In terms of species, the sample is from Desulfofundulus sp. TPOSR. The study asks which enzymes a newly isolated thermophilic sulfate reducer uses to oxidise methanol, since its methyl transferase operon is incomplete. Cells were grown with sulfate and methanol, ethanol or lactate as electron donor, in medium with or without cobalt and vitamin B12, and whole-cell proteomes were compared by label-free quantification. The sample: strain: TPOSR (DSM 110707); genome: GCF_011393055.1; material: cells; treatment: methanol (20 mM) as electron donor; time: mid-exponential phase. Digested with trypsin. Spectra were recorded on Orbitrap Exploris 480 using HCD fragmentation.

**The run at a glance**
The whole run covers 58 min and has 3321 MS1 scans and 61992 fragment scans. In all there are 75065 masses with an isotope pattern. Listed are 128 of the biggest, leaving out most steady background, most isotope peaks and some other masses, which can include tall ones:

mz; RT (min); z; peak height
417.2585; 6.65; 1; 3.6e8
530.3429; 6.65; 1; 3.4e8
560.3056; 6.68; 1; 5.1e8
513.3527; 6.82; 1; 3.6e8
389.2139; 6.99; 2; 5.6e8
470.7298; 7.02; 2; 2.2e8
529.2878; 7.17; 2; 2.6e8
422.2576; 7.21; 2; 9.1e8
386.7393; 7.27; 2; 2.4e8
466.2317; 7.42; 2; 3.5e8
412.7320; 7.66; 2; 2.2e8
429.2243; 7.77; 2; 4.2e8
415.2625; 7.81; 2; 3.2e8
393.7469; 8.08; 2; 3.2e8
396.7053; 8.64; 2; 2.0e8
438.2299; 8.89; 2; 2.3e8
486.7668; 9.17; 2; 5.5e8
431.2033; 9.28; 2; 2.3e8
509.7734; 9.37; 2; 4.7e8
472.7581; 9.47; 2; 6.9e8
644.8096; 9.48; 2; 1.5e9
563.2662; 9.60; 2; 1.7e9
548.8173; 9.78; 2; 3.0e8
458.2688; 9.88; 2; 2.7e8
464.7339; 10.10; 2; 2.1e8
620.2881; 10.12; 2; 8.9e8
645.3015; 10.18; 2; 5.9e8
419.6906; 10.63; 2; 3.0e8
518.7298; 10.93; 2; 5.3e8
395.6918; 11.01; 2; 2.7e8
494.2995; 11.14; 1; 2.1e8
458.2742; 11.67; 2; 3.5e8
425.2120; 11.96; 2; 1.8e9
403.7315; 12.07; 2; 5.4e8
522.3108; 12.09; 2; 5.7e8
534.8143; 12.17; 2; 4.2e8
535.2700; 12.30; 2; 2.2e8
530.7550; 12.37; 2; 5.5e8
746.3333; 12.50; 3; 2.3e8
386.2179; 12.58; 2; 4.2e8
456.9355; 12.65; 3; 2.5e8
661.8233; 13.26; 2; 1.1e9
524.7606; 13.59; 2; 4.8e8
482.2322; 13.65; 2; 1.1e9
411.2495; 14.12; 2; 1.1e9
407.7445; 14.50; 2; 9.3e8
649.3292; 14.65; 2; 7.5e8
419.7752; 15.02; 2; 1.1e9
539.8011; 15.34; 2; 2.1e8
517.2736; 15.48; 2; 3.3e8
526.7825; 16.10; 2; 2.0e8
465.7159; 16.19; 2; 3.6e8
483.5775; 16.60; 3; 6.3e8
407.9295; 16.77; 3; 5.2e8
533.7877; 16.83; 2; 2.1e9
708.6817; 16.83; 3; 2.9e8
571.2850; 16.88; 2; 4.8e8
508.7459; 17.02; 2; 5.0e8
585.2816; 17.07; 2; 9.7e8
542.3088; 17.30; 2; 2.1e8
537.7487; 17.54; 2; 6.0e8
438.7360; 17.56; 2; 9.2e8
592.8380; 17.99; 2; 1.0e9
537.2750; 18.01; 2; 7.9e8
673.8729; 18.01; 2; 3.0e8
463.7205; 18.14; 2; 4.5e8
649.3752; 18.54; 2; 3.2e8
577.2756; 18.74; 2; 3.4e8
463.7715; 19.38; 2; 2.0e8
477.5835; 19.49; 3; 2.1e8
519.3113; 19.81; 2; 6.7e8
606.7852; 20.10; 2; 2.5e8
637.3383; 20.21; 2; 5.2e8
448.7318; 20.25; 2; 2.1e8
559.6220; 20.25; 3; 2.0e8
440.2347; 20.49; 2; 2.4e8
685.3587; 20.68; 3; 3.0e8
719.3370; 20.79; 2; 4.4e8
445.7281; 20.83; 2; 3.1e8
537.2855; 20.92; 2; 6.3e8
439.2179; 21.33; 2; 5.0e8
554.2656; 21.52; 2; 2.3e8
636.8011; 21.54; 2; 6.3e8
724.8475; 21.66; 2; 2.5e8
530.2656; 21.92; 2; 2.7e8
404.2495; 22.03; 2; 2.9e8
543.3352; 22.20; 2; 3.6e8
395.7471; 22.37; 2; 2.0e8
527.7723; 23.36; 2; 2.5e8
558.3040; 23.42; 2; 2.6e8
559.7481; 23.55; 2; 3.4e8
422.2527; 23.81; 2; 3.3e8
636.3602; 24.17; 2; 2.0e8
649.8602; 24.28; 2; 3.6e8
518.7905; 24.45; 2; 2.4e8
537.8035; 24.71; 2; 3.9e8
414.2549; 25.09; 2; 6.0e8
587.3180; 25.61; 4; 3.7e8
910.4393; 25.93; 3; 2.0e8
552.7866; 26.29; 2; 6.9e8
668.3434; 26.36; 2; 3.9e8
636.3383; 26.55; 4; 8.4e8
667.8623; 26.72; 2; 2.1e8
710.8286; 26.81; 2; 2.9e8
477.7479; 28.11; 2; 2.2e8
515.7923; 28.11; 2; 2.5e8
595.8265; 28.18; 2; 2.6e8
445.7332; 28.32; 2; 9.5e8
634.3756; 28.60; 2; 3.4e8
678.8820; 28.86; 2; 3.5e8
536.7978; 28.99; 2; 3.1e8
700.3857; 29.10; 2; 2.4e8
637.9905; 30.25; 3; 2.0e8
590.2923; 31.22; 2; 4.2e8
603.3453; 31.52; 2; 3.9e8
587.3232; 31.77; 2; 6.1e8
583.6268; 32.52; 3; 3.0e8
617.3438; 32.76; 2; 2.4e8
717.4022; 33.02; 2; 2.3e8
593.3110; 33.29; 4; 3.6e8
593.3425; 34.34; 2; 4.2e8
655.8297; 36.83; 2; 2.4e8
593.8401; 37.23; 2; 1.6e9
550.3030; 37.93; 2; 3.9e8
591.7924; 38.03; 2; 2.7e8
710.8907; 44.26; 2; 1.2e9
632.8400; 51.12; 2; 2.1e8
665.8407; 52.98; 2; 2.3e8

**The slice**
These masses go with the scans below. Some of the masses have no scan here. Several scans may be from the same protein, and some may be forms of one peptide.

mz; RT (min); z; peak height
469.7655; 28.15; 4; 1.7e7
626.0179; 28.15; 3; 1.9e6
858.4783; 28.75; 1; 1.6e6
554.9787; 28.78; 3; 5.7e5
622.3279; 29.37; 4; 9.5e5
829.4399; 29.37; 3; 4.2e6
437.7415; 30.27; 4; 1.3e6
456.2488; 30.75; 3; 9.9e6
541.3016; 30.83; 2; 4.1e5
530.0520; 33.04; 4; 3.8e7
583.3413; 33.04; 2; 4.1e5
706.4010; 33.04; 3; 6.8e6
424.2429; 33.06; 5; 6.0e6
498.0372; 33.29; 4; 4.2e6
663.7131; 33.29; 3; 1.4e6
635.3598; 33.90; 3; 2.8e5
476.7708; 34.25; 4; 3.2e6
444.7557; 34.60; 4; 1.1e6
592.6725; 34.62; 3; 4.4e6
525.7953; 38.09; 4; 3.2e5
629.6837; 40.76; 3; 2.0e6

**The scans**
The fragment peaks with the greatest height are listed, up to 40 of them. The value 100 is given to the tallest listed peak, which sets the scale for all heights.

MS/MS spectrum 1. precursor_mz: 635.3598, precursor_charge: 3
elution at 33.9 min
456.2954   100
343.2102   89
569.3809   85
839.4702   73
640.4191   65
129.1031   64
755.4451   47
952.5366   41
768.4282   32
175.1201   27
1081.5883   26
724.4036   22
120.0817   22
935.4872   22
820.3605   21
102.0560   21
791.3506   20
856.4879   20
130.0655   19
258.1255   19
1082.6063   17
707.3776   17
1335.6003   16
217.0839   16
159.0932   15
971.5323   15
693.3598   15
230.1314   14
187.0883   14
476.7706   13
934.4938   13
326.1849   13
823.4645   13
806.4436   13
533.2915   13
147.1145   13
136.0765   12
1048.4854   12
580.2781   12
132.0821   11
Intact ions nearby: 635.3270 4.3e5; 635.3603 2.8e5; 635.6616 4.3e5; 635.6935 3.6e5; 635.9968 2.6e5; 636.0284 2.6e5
Fragment assignments: [(102.0560, "E immonium"), (129.1031, "y1-H2O"), (147.1145, "y1"), (476.7706, "y8^2"), (533.2915, "b10^2"), (707.3776, "b7-NH3"), (724.4036, "b7"), (768.4282, "y6"), (806.4436, "b8-NH3"), (823.4645, "b8"), (839.4702, "y7"), (934.4938, "b9-H2O"), (935.4872, "b9-NH3"), (952.5366, "y8"), (1081.5883, "y9")]
Proposed peptide: QLKPADAVEIAEEHLLK (90%)
From: NAD(P)-dependent iron-only hydrogenase diaphorase component flavoprotein (SAMN02745219_01251, A0A1M6EML6, Desulfofundulus thermosubterraneus)
Likely interfering peptide: AWKFGDDIDTDAIIPAR, 3+, precursor 635.33. Ions: y1 175.1201, b2 258.1255, y3 343.2102, y4 456.2954, y5 569.3809, y7 755.4451, b7 820.3605, y8 856.4879

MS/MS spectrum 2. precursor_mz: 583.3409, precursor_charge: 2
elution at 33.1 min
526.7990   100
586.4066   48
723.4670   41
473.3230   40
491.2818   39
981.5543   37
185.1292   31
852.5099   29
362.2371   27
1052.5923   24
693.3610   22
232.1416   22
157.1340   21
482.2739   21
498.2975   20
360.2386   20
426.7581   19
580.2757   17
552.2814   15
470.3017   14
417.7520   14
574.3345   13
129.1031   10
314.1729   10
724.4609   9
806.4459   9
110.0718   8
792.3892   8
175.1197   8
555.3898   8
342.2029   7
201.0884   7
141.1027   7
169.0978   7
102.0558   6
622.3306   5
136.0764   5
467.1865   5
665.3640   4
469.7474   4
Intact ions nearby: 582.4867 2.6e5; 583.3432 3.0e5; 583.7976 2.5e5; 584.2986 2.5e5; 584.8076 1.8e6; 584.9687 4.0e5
Fragment assignments: [(102.0558, "E immonium"), (110.0718, "H immonium"), (157.1340, "a2"), (175.1197, "y1"), (185.1292, "b2"), (201.0884, "int. AE"), (232.1416, "y2"), (314.1729, "b3"), (360.2386, "y3"), (362.2371, "y6^2"), (417.7520, "y7-H2O^2"), (426.7581, "y7^2"), (473.3230, "y4"), (482.2739, "y8-H2O^2"), (491.2818, "y8^2"), (526.7990, "y9^2"), (552.2814, "a5"), (574.3345, "parent-H2O^2"), (580.2757, "b5"), (586.4066, "y5"), (665.3640, "a6"), (693.3610, "b6"), (723.4670, "y6"), (806.4459, "b7"), (852.5099, "y7"), (981.5543, "y8"), (1052.5923, "y9")]
Proposed peptide: IAEEHLLKGR (99%)
From: NAD(P)-dependent iron-only hydrogenase diaphorase component flavoprotein (SAMN02745219_01251, A0A1M6EML6, Desulfofundulus thermosubterraneus)

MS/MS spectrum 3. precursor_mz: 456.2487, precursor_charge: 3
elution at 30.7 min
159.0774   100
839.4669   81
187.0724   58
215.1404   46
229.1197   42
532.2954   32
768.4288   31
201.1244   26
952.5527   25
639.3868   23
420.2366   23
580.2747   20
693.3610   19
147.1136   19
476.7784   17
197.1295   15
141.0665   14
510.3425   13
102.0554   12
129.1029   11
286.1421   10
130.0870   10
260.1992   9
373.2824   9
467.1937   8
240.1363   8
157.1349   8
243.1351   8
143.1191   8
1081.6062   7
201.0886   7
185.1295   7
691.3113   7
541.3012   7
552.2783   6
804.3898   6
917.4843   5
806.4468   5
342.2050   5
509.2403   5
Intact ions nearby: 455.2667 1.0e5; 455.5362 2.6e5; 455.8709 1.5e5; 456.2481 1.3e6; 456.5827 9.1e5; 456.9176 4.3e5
Against scan 1, this peptide measures about 537.33 Da lighter. Shared peaks include that scan's y1, y6, y7, y8 and y8^2. Shifted by that mass: that scan's b7 to 187.0724 (b2 here).
Fragment assignments: [(102.0554, "E immonium"), (129.1029, "y1-H2O"), (130.0870, "y1-NH3"), (147.1136, "y1"), (157.1349, "int. IA-CO"), (159.0774, "a2"), (185.1295, "int. IA"), (187.0724, "b2"), (201.0886, "int. AE"), (201.1244, "int. VE-CO"), (215.1404, "int. EI-CO"), (229.1197, "int. VE"), (243.1351, "int. EI"), (260.1992, "y2"), (286.1421, "b3"), (342.2050, "int. VEI"), (373.2824, "y3"), (420.2366, "y7^2"), (467.1937, "int. AEEH"), (476.7784, "y8^2"), (509.2403, "int. EEHL"), (510.3425, "y4"), (532.2954, "y9-H2O^2"), (541.3012, "y9^2"), (639.3868, "y5"), (768.4288, "y6"), (839.4669, "y7"), (952.5527, "y8")]
Proposed peptide: DAVEIAEEHLLK (99%)
From: NAD(P)-dependent iron-only hydrogenase diaphorase component flavoprotein (SAMN02745219_01251, A0A1M6EML6, Desulfofundulus thermosubterraneus)

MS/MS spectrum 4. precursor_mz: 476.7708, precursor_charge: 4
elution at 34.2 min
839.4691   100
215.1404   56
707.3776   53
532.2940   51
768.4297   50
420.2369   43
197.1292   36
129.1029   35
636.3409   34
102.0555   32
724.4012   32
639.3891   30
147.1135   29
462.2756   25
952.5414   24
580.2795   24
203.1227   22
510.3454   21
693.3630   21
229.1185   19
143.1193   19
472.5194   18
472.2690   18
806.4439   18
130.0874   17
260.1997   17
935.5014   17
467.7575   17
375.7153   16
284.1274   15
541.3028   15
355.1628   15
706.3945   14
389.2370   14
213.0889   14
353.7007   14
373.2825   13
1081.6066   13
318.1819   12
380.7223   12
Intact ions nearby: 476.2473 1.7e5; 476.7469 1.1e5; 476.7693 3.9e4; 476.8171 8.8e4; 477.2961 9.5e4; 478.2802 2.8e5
The same neutral mass as scan 1, at another charge and at about the same time. Shared peaks include that scan's b7, y1, y6, y7, y8 and y9.
Fragment assignments: [(102.0555, "E immonium"), (129.1029, "y1-H2O"), (130.0874, "y1-NH3"), (147.1135, "y1"), (229.1185, "int. VE"), (260.1997, "y2"), (284.1274, "int. PAD"), (318.1819, "b6-H2O^2"), (353.7007, "b7-H2O^2"), (355.1628, "int. PADA"), (373.2825, "y3"), (375.7153, "y6-H2O^2"), (420.2369, "y7^2"), (467.7575, "b9-H2O^2"), (472.2690, "parent-H2O^4"), (472.5194, "parent-NH3^4"), (510.3454, "y4"), (532.2940, "y9-H2O^2"), (541.3028, "y9^2"), (636.3409, "b6-NH3"), (639.3891, "y5"), (706.3945, "b7-H2O"), (707.3776, "b7-NH3"), (724.4012, "b7"), (768.4297, "y6"), (806.4439, "b8-NH3"), (839.4691, "y7"), (935.5014, "b9-NH3"), (952.5414, "y8"), (1081.6066, "y9")]
Proposed peptide: QLKPADAVEIAEEHLLK (99%)
From: NAD(P)-dependent iron-only hydrogenase diaphorase component flavoprotein (SAMN02745219_01251, A0A1M6EML6, Desulfofundulus thermosubterraneus)

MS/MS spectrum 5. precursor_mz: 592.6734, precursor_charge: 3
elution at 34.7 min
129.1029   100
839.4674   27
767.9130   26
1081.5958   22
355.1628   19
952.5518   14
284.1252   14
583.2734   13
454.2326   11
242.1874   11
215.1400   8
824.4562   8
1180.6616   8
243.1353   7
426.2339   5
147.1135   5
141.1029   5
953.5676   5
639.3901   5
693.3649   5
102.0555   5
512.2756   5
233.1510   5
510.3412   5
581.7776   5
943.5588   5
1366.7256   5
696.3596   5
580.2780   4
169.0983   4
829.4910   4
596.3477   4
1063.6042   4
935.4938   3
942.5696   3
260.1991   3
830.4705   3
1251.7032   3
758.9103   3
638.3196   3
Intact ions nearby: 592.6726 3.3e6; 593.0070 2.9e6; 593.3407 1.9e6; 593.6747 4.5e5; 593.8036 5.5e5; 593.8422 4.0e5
Compared with scan 4, the neutral mass is about 128.06 Da lighter. Shared peaks include scan 4's y1, y2, y4, y5, y7, y8 and y9. Moved by the same mass: scan 4's b7 to 596.3477 (b6 here).
Fragment assignments: [(102.0555, "E immonium"), (129.1029, "y1-H2O"), (147.1135, "y1"), (242.1874, "b2"), (260.1991, "y2"), (284.1252, "int. PAD"), (355.1628, "int. PADA"), (454.2326, "int. PADAV"), (510.3412, "y4"), (512.2756, "y14^3"), (583.2734, "int. PADAVE"), (596.3477, "b6"), (639.3901, "y5"), (693.3649, "b13-H2O^2"), (758.9103, "b14^2"), (767.9130, "y14^2"), (824.4562, "b8"), (839.4674, "y7"), (952.5518, "y8"), (1081.5958, "y9"), (1180.6616, "y10"), (1251.7032, "y11"), (1366.7256, "y12")]
Proposed peptide: LKPADAVEIAEEHLLK (99%)
From: NAD(P)-dependent iron-only hydrogenase diaphorase component flavoprotein (SAMN02745219_01251, A0A1M6EML6, Desulfofundulus thermosubterraneus)

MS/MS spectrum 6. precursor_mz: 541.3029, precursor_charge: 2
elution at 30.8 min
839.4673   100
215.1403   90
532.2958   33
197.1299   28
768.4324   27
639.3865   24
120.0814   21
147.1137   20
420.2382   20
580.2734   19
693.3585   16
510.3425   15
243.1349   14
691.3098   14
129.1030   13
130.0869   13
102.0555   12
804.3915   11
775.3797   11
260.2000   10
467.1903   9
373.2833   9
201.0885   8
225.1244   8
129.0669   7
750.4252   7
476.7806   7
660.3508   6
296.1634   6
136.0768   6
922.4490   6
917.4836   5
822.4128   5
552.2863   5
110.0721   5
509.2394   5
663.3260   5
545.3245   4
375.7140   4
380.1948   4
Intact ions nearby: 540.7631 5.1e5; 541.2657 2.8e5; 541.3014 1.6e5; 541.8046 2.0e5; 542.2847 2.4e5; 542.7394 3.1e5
Against scan 3, the neutral mass is about 285.13 Da lighter. Shared peaks include that scan's y2, y3, y4, y5, y6, y7, y7^2 and y8^2.
Fragment assignments: [(102.0555, "a1"), (110.0721, "H immonium"), (129.1030, "y1-H2O"), (130.0869, "y1-NH3"), (147.1137, "y1"), (201.0885, "int. AE"), (215.1403, "a2"), (225.1244, "b2-H2O"), (243.1349, "b2"), (260.2000, "y2"), (296.1634, "b3-H2O"), (373.2833, "y3"), (375.7140, "y6-H2O^2"), (380.1948, "int. EHL"), (420.2382, "y7^2"), (467.1903, "int. AEEH"), (476.7806, "y8^2"), (509.2394, "int. EEHL"), (510.3425, "y4"), (532.2958, "parent-H2O^2"), (639.3865, "y5"), (691.3098, "b6-H2O"), (750.4252, "y6-H2O"), (768.4324, "y6"), (804.3915, "b7-H2O"), (822.4128, "b7"), (839.4673, "y7"), (917.4836, "b8-H2O")]
Proposed peptide: EIAEEHLLK (99%)
From: NAD(P)-dependent iron-only hydrogenase diaphorase component flavoprotein (SAMN02745219_01251, A0A1M6EML6, Desulfofundulus thermosubterraneus)

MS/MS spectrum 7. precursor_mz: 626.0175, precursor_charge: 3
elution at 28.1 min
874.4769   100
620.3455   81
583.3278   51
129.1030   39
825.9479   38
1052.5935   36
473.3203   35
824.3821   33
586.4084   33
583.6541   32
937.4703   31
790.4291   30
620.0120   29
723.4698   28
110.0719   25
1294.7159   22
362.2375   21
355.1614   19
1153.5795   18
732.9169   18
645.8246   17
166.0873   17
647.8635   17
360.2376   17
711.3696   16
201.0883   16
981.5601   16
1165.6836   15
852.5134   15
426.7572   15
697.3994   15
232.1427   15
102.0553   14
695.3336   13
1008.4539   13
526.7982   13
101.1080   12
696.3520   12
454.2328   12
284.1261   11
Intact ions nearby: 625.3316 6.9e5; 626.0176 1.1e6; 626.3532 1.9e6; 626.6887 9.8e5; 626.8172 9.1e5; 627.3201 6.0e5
Against scan 2, the neutral mass is about 710.36 Da heavier. The peaks in common include that scan's y5, y6, y6^2, y7, y7^2, y8, y9 and y9^2.
Fragment assignments: [(101.1080, "a1"), (102.0553, "E immonium"), (110.0719, "H immonium"), (201.0883, "int. AE"), (232.1427, "y2"), (284.1261, "int. PAD"), (355.1614, "int. PADA"), (360.2376, "y3"), (362.2375, "y6^2"), (426.7572, "y7^2"), (454.2328, "int. PADAV"), (473.3203, "y4"), (526.7982, "y9^2"), (586.4084, "y5"), (620.0120, "parent-H2O^3"), (620.3455, "parent-NH3^3"), (645.8246, "b12^2"), (647.8635, "y11^2"), (697.3994, "y12^2"), (711.3696, "b7"), (723.4698, "y6"), (732.9169, "y13^2"), (790.4291, "y14^2"), (825.9479, "y15^2"), (852.5134, "y7"), (874.4769, "y16^2"), (981.5601, "y8"), (1052.5935, "y9"), (1153.5795, "b11"), (1165.6836, "y10"), (1294.7159, "y11")]
Proposed peptide: KPADAVEIAEEHLLKGR (99%)
From: NAD(P)-dependent iron-only hydrogenase diaphorase component flavoprotein (SAMN02745219_01251, A0A1M6EML6, Desulfofundulus thermosubterraneus)

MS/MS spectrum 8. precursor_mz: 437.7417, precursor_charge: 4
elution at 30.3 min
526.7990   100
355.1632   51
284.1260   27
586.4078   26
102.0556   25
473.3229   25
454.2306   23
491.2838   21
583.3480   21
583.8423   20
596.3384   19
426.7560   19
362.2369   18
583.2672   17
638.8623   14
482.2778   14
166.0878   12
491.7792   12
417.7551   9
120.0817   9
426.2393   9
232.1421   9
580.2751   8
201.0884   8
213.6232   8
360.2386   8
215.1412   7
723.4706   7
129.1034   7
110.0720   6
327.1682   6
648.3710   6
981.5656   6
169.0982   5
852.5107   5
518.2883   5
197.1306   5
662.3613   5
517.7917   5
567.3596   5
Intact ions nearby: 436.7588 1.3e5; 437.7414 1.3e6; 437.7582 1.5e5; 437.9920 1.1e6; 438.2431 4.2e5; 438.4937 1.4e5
Compared with scan 7, this peptide measures about 128.09 Da lighter. The peaks in common include scan 7's y3, y4, y5, y6, y6^2, y7, y7^2 and y9^2.
Fragment assignments: [(102.0556, "E immonium"), (110.0720, "H immonium"), (169.0982, "b2"), (201.0884, "int. AE"), (232.1421, "y2"), (284.1260, "b3"), (327.1682, "a4"), (355.1632, "b4"), (360.2386, "y3"), (362.2369, "y6^2"), (417.7551, "y7-H2O^2"), (426.2393, "a5"), (426.7560, "y7^2"), (454.2306, "b5"), (473.3229, "y4"), (482.2778, "y8-H2O^2"), (491.2838, "y8^2"), (517.7917, "y9-H2O^2"), (518.2883, "y9-NH3^2"), (526.7990, "y9^2"), (583.3480, "y10^2"), (586.4078, "y5"), (638.8623, "y11-H2O^2"), (723.4706, "y6"), (852.5107, "y7")]
Proposed peptide: PADAVEIAEEHLLKGR (99%)
From: NAD(P)-dependent iron-only hydrogenase diaphorase component flavoprotein (SAMN02745219_01251, A0A1M6EML6, Desulfofundulus thermosubterraneus)

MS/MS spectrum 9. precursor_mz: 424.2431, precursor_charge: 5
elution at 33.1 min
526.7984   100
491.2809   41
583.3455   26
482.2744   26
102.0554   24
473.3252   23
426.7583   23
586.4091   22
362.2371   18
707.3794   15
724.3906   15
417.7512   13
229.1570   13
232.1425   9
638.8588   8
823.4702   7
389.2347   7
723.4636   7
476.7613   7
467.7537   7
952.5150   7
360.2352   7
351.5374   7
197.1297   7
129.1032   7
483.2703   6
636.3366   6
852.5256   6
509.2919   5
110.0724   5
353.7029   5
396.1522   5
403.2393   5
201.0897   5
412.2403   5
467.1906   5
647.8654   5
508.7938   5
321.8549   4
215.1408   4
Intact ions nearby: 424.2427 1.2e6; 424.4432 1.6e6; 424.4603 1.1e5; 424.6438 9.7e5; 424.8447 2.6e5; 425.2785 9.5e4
Relative to scan 1, the neutral mass is about 213.12 Da heavier. Recurring here: scan 1's b7 and b8. Moved by the same mass, divided by the ion's charge: that scan's y1 to 360.2352 (y3 here), y8^2 to 583.3455 (y10^2 here).
Fragment assignments: [(102.0554, "E immonium"), (110.0724, "H immonium"), (201.0897, "int. AE"), (232.1425, "y2"), (351.5374, "y9^3"), (353.7029, "b7-H2O^2"), (360.2352, "y3"), (362.2371, "y6^2"), (389.2347, "y10^3"), (396.1522, "int. EEH"), (403.2393, "b8-H2O^2"), (412.2403, "b8^2"), (417.7512, "y7-H2O^2"), (426.7583, "y7^2"), (467.1906, "int. AEEH"), (467.7537, "b9-H2O^2"), (473.3252, "y4"), (476.7613, "b9^2"), (482.2744, "y8-H2O^2"), (491.2809, "y8^2"), (526.7984, "y9^2"), (583.3455, "y10^2"), (586.4091, "y5"), (636.3366, "b6-NH3"), (638.8588, "y11-H2O^2"), (647.8654, "y11^2"), (707.3794, "b7-NH3"), (723.4636, "y6"), (724.3906, "b7"), (823.4702, "b8"), (852.5256, "y7"), (952.5150, "b9")]
Proposed peptide: QLKPADAVEIAEEHLLKGR (99%)
From: NAD(P)-dependent iron-only hydrogenase diaphorase component flavoprotein (SAMN02745219_01251, A0A1M6EML6, Desulfofundulus thermosubterraneus)

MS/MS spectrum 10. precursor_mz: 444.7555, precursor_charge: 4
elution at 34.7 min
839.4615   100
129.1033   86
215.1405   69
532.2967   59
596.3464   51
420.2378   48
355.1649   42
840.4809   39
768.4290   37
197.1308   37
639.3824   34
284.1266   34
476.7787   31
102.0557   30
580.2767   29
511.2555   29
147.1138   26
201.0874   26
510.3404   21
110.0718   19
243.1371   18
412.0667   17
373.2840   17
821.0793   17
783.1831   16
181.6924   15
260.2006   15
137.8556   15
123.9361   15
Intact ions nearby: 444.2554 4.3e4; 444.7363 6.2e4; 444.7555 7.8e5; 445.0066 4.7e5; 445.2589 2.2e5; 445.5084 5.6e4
The same neutral mass as scan 5, at another charge and at about the same time. The peaks in common include that scan's b6, y1, y2, y4, y5 and y7.
Fragment assignments: [(102.0557, "E immonium"), (110.0718, "H immonium"), (129.1033, "y1-H2O"), (147.1138, "y1"), (197.1308, "b4-NH3^2"), (201.0874, "int. AE"), (215.1405, "int. EI-CO"), (243.1371, "int. EI"), (260.2006, "y2"), (284.1266, "int. PAD"), (355.1649, "int. PADA"), (373.2840, "y3"), (420.2378, "y7^2"), (476.7787, "y8^2"), (510.3404, "y4"), (532.2967, "y9-H2O^2"), (596.3464, "b6"), (639.3824, "y5"), (768.4290, "y6"), (839.4615, "y7")]
Proposed peptide: LKPADAVEIAEEHLLK (99%)
From: NAD(P)-dependent iron-only hydrogenase diaphorase component flavoprotein (SAMN02745219_01251, A0A1M6EML6, Desulfofundulus thermosubterraneus)

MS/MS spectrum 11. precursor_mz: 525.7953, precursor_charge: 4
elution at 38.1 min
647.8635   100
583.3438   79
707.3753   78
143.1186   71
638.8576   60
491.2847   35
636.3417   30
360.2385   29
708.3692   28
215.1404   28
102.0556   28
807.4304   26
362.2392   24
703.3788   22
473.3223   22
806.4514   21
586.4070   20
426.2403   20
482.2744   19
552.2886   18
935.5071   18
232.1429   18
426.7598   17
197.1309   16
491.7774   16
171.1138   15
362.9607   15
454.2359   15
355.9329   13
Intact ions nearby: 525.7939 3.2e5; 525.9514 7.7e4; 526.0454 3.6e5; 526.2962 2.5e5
Compared with scan 9, this peptide measures about 17.03 Da lighter. Recurring here: that scan's y3, y4, y5, y6^2, y7^2, y8^2, y10^2 and y11^2. Moved by the same mass: scan 9's b7 to 707.3753, b8 to 806.4514, b9 to 935.5071.
Fragment assignments: [(102.0556, "E immonium"), (143.1186, "int. AV-CO"), (171.1138, "int. AV"), (197.1309, "a2"), (232.1429, "y2"), (360.2385, "y3"), (362.2392, "y6^2"), (426.7598, "y7^2"), (454.2359, "int. PADAV"), (473.3223, "y4"), (482.2744, "y8-H2O^2"), (491.2847, "y8^2"), (583.3438, "y10^2"), (586.4070, "y5"), (636.3417, "b6"), (638.8576, "y11-H2O^2"), (647.8635, "y11^2"), (707.3753, "b7"), (806.4514, "b8"), (935.5071, "b9")]
Proposed peptide: [-17.0265]-QLKPADAVEIAEEHLLKGR (99%)
From: NAD(P)-dependent iron-only hydrogenase diaphorase component flavoprotein (SAMN02745219_01251, A0A1M6EML6, Desulfofundulus thermosubterraneus)

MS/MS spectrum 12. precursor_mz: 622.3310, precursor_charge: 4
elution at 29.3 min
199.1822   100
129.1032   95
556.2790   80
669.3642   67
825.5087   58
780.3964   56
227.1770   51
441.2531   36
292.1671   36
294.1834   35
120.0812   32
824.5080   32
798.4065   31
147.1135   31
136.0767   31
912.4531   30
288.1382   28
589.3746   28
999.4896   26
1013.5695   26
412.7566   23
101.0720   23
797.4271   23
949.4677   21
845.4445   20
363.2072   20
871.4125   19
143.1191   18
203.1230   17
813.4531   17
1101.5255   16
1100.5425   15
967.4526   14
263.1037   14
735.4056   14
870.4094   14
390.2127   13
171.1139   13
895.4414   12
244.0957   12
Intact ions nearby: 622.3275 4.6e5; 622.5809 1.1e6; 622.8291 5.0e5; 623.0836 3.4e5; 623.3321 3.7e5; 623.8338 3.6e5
Fragment assignments: [(101.0720, "Q immonium"), (120.0812, "F immonium"), (129.1032, "y1-H2O"), (136.0767, "Y immonium"), (143.1191, "int. AV-CO"), (147.1135, "y1"), (171.1139, "int. AV"), (199.1822, "a2"), (227.1770, "b2"), (244.0957, "int. DQ"), (263.1037, "int. DF"), (292.1671, "int. YK"), (294.1834, "y2"), (363.2072, "int. YKA"), (390.2127, "y6-H2O^2"), (441.2531, "y3"), (556.2790, "y4"), (589.3746, "b5"), (669.3642, "y5"), (735.4056, "b14-H2O^2"), (780.3964, "y6-NH3"), (797.4271, "y6"), (845.4445, "b16^2"), (912.4531, "y7"), (949.4677, "y17^2"), (999.4896, "y8"), (1100.5425, "y9")]
Proposed peptide: LLYKAPEDGKTAVTSDQIDFFK (99%)
From: NAD(P)-dependent iron-only hydrogenase diaphorase component flavoprotein (SAMN02745219_01251, A0A1M6EML6, Desulfofundulus thermosubterraneus)

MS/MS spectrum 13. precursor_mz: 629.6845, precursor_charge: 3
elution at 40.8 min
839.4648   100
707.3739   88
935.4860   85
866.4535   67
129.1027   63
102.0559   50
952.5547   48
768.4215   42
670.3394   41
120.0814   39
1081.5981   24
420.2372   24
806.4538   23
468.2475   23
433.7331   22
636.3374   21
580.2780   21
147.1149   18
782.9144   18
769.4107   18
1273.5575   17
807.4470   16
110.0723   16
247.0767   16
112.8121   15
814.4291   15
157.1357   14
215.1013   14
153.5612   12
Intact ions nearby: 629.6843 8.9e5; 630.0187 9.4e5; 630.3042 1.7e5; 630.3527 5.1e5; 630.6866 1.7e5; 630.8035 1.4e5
Against scan 4, the neutral mass is about 17.02 Da lighter. The peaks in common include that scan's y1, y6, y7, y7^2, y8 and y9. Shifted by that mass: that scan's b7 to 707.3739.
Fragment assignments: [(102.0559, "E immonium"), (110.0723, "H immonium"), (129.1027, "y1-H2O"), (147.1149, "y1"), (420.2372, "y7^2"), (468.2475, "b9^2"), (636.3374, "b6"), (707.3739, "b7"), (768.4215, "y6"), (806.4538, "b8"), (814.4291, "b15^2"), (839.4648, "y7"), (935.4860, "b9"), (952.5547, "y8"), (1081.5981, "y9")]
Proposed peptide: [-17.0265]-QLKPADAVEIAEEHLLK (99%)
From: NAD(P)-dependent iron-only hydrogenase diaphorase component flavoprotein (SAMN02745219_01251, A0A1M6EML6, Desulfofundulus thermosubterraneus)

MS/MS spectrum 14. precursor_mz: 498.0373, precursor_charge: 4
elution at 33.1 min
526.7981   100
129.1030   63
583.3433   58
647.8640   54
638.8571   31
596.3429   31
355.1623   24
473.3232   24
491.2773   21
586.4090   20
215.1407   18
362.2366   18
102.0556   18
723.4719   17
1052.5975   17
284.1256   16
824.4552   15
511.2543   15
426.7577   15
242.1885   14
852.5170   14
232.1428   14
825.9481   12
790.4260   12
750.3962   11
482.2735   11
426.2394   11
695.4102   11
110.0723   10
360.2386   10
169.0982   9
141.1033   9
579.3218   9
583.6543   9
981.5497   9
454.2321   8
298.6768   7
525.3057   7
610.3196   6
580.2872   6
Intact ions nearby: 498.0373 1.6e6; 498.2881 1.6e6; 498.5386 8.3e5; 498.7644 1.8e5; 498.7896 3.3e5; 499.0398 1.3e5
Compared with scan 7, this peptide measures about 113.09 Da heavier. Recurring here: that scan's y7, y7^2, y8, y9, y9^2, y11^2, y14^2 and y15^2. Shifted by that mass: scan 7's b7 to 824.4552 (b8 here).
Fragment assignments: [(102.0556, "E immonium"), (110.0723, "H immonium"), (141.1033, "int. PA-CO"), (169.0982, "int. PA"), (232.1428, "y2"), (242.1885, "b2"), (284.1256, "int. PAD"), (298.6768, "b6^2"), (355.1623, "int. PADA"), (360.2386, "y3"), (362.2366, "y6^2"), (426.7577, "y7^2"), (454.2321, "int. PADAV"), (473.3232, "y4"), (482.2735, "y8-H2O^2"), (491.2773, "y8^2"), (525.3057, "b5"), (526.7981, "y9^2"), (579.3218, "b6-NH3"), (583.3433, "y10^2"), (586.4090, "y5"), (596.3429, "b6"), (638.8571, "y11-H2O^2"), (647.8640, "y11^2"), (695.4102, "b7"), (723.4719, "y6"), (750.3962, "b14-NH3^2"), (790.4260, "y14^2"), (824.4552, "b8"), (825.9481, "y15^2"), (852.5170, "y7"), (981.5497, "y8"), (1052.5975, "y9")]
Proposed peptide: LKPADAVEIAEEHLLKGR (98%)
From: NAD(P)-dependent iron-only hydrogenase diaphorase component flavoprotein (SAMN02745219_01251, A0A1M6EML6, Desulfofundulus thermosubterraneus)

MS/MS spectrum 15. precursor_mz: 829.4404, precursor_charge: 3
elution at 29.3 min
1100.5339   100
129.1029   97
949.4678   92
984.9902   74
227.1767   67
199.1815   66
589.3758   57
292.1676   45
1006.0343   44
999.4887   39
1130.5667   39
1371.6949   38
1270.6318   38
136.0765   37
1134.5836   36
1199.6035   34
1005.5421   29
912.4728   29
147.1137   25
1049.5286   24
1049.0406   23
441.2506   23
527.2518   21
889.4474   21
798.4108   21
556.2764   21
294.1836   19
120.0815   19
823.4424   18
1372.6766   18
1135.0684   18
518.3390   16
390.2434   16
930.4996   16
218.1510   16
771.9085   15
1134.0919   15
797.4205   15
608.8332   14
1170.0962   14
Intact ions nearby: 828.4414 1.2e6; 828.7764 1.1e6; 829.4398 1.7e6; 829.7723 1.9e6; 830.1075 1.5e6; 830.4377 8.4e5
The same neutral mass as scan 12, at another charge and at about the same time. Recurring here: that scan's y1, y2, y3, y4, y6, y8, y9 and y17^2.
Fragment assignments: [(120.0815, "F immonium"), (129.1029, "y1-H2O"), (136.0765, "Y immonium"), (147.1137, "y1"), (199.1815, "a2"), (227.1767, "b2"), (292.1676, "int. YK"), (294.1836, "y2"), (390.2434, "b3"), (441.2506, "y3"), (518.3390, "b4"), (527.2518, "int. PEDGK"), (556.2764, "y4"), (589.3758, "b5"), (608.8332, "b11^2"), (797.4205, "y6"), (823.4424, "parent-H2O^3"), (930.4996, "b8"), (949.4678, "y17^2"), (984.9902, "y18^2"), (999.4887, "y8"), (1049.0406, "y19^2"), (1100.5339, "y9"), (1130.5667, "y20^2"), (1199.6035, "y10"), (1270.6318, "y11"), (1371.6949, "y12")]
Proposed peptide: LLYKAPEDGKTAVTSDQIDFFK (99%)
From: NAD(P)-dependent iron-only hydrogenase diaphorase component flavoprotein (SAMN02745219_01251, A0A1M6EML6, Desulfofundulus thermosubterraneus)

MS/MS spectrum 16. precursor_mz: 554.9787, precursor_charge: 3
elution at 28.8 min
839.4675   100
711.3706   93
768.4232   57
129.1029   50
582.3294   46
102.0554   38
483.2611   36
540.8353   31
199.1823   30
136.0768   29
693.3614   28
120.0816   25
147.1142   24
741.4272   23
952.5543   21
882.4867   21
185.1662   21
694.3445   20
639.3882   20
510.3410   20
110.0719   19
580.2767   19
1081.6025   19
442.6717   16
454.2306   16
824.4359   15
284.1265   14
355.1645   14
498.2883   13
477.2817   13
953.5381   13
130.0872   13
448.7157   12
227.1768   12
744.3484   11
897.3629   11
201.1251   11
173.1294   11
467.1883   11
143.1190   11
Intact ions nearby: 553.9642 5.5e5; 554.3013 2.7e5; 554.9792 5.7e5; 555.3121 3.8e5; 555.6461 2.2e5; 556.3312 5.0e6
Compared with scan 10, the neutral mass is about 113.08 Da lighter. Shared peaks include scan 10's y1, y4, y5, y6 and y7. Moved by the same mass: that scan's b6 to 483.2611 (b5 here).
Fragment assignments: [(102.0554, "E immonium"), (110.0719, "H immonium"), (129.1029, "y1-H2O"), (130.0872, "y1-NH3"), (147.1142, "y1"), (199.1823, "int. LL-CO"), (227.1768, "int. LL"), (284.1265, "int. PAD"), (355.1645, "int. PADA"), (454.2306, "int. PADAV"), (483.2611, "b5"), (510.3410, "y4"), (582.3294, "b6"), (639.3882, "y5"), (693.3614, "b7-H2O"), (694.3445, "b7-NH3"), (711.3706, "b7"), (768.4232, "y6"), (839.4675, "y7"), (952.5543, "y8"), (1081.6025, "y9")]
Proposed peptide: KPADAVEIAEEHLLK (99%)
From: NAD(P)-dependent iron-only hydrogenase diaphorase component flavoprotein (SAMN02745219_01251, A0A1M6EML6, Desulfofundulus thermosubterraneus)

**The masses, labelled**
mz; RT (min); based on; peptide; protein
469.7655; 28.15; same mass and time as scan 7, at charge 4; KPADAVEIAEEHLLKGR; NAD(P)-dependent iron-only hydrogenase diaphorase component flavoprotein (A0A1M6EML6)
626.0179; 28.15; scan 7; KPADAVEIAEEHLLKGR; NAD(P)-dependent iron-only hydrogenase diaphorase component flavoprotein (A0A1M6EML6)
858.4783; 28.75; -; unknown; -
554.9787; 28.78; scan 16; KPADAVEIAEEHLLK; NAD(P)-dependent iron-only hydrogenase diaphorase component flavoprotein (A0A1M6EML6)
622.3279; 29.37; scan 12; LLYKAPEDGKTAVTSDQIDFFK; NAD(P)-dependent iron-only hydrogenase diaphorase component flavoprotein (A0A1M6EML6)
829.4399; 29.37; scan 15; LLYKAPEDGKTAVTSDQIDFFK; NAD(P)-dependent iron-only hydrogenase diaphorase component flavoprotein (A0A1M6EML6)
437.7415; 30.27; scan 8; PADAVEIAEEHLLKGR; NAD(P)-dependent iron-only hydrogenase diaphorase component flavoprotein (A0A1M6EML6)
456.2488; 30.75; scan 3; DAVEIAEEHLLK; NAD(P)-dependent iron-only hydrogenase diaphorase component flavoprotein (A0A1M6EML6)
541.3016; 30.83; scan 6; EIAEEHLLK; NAD(P)-dependent iron-only hydrogenase diaphorase component flavoprotein (A0A1M6EML6)
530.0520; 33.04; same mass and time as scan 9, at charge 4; QLKPADAVEIAEEHLLKGR; NAD(P)-dependent iron-only hydrogenase diaphorase component flavoprotein (A0A1M6EML6)
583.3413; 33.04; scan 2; IAEEHLLKGR; NAD(P)-dependent iron-only hydrogenase diaphorase component flavoprotein (A0A1M6EML6)
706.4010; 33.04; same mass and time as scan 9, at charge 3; QLKPADAVEIAEEHLLKGR; NAD(P)-dependent iron-only hydrogenase diaphorase component flavoprotein (A0A1M6EML6)
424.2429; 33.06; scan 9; QLKPADAVEIAEEHLLKGR; NAD(P)-dependent iron-only hydrogenase diaphorase component flavoprotein (A0A1M6EML6)
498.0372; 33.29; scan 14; LKPADAVEIAEEHLLKGR; NAD(P)-dependent iron-only hydrogenase diaphorase component flavoprotein (A0A1M6EML6)
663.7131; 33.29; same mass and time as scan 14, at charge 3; LKPADAVEIAEEHLLKGR; NAD(P)-dependent iron-only hydrogenase diaphorase component flavoprotein (A0A1M6EML6)
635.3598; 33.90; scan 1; QLKPADAVEIAEEHLLK; NAD(P)-dependent iron-only hydrogenase diaphorase component flavoprotein (A0A1M6EML6)
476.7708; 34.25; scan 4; QLKPADAVEIAEEHLLK; NAD(P)-dependent iron-only hydrogenase diaphorase component flavoprotein (A0A1M6EML6)
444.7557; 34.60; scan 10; LKPADAVEIAEEHLLK; NAD(P)-dependent iron-only hydrogenase diaphorase component flavoprotein (A0A1M6EML6)
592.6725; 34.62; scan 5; LKPADAVEIAEEHLLK; NAD(P)-dependent iron-only hydrogenase diaphorase component flavoprotein (A0A1M6EML6)
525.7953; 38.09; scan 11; [-17.0265]-QLKPADAVEIAEEHLLKGR; NAD(P)-dependent iron-only hydrogenase diaphorase component flavoprotein (A0A1M6EML6)
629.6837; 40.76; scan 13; [-17.0265]-QLKPADAVEIAEEHLLK; NAD(P)-dependent iron-only hydrogenase diaphorase component flavoprotein (A0A1M6EML6)

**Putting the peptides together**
- Scans 1, 2, 3, 4, 5, 6, 7, 8, 9, 10, 11, 12, 13, 14, 15 and 16: 11 peptides of NAD(P)-dependent iron-only hydrogenase diaphorase component flavoprotein (SAMN02745219_01251, A0A1M6EML6, Desulfofundulus thermosubterraneus). These scans cover residues 69-87 and 92-113 of its 597 residues.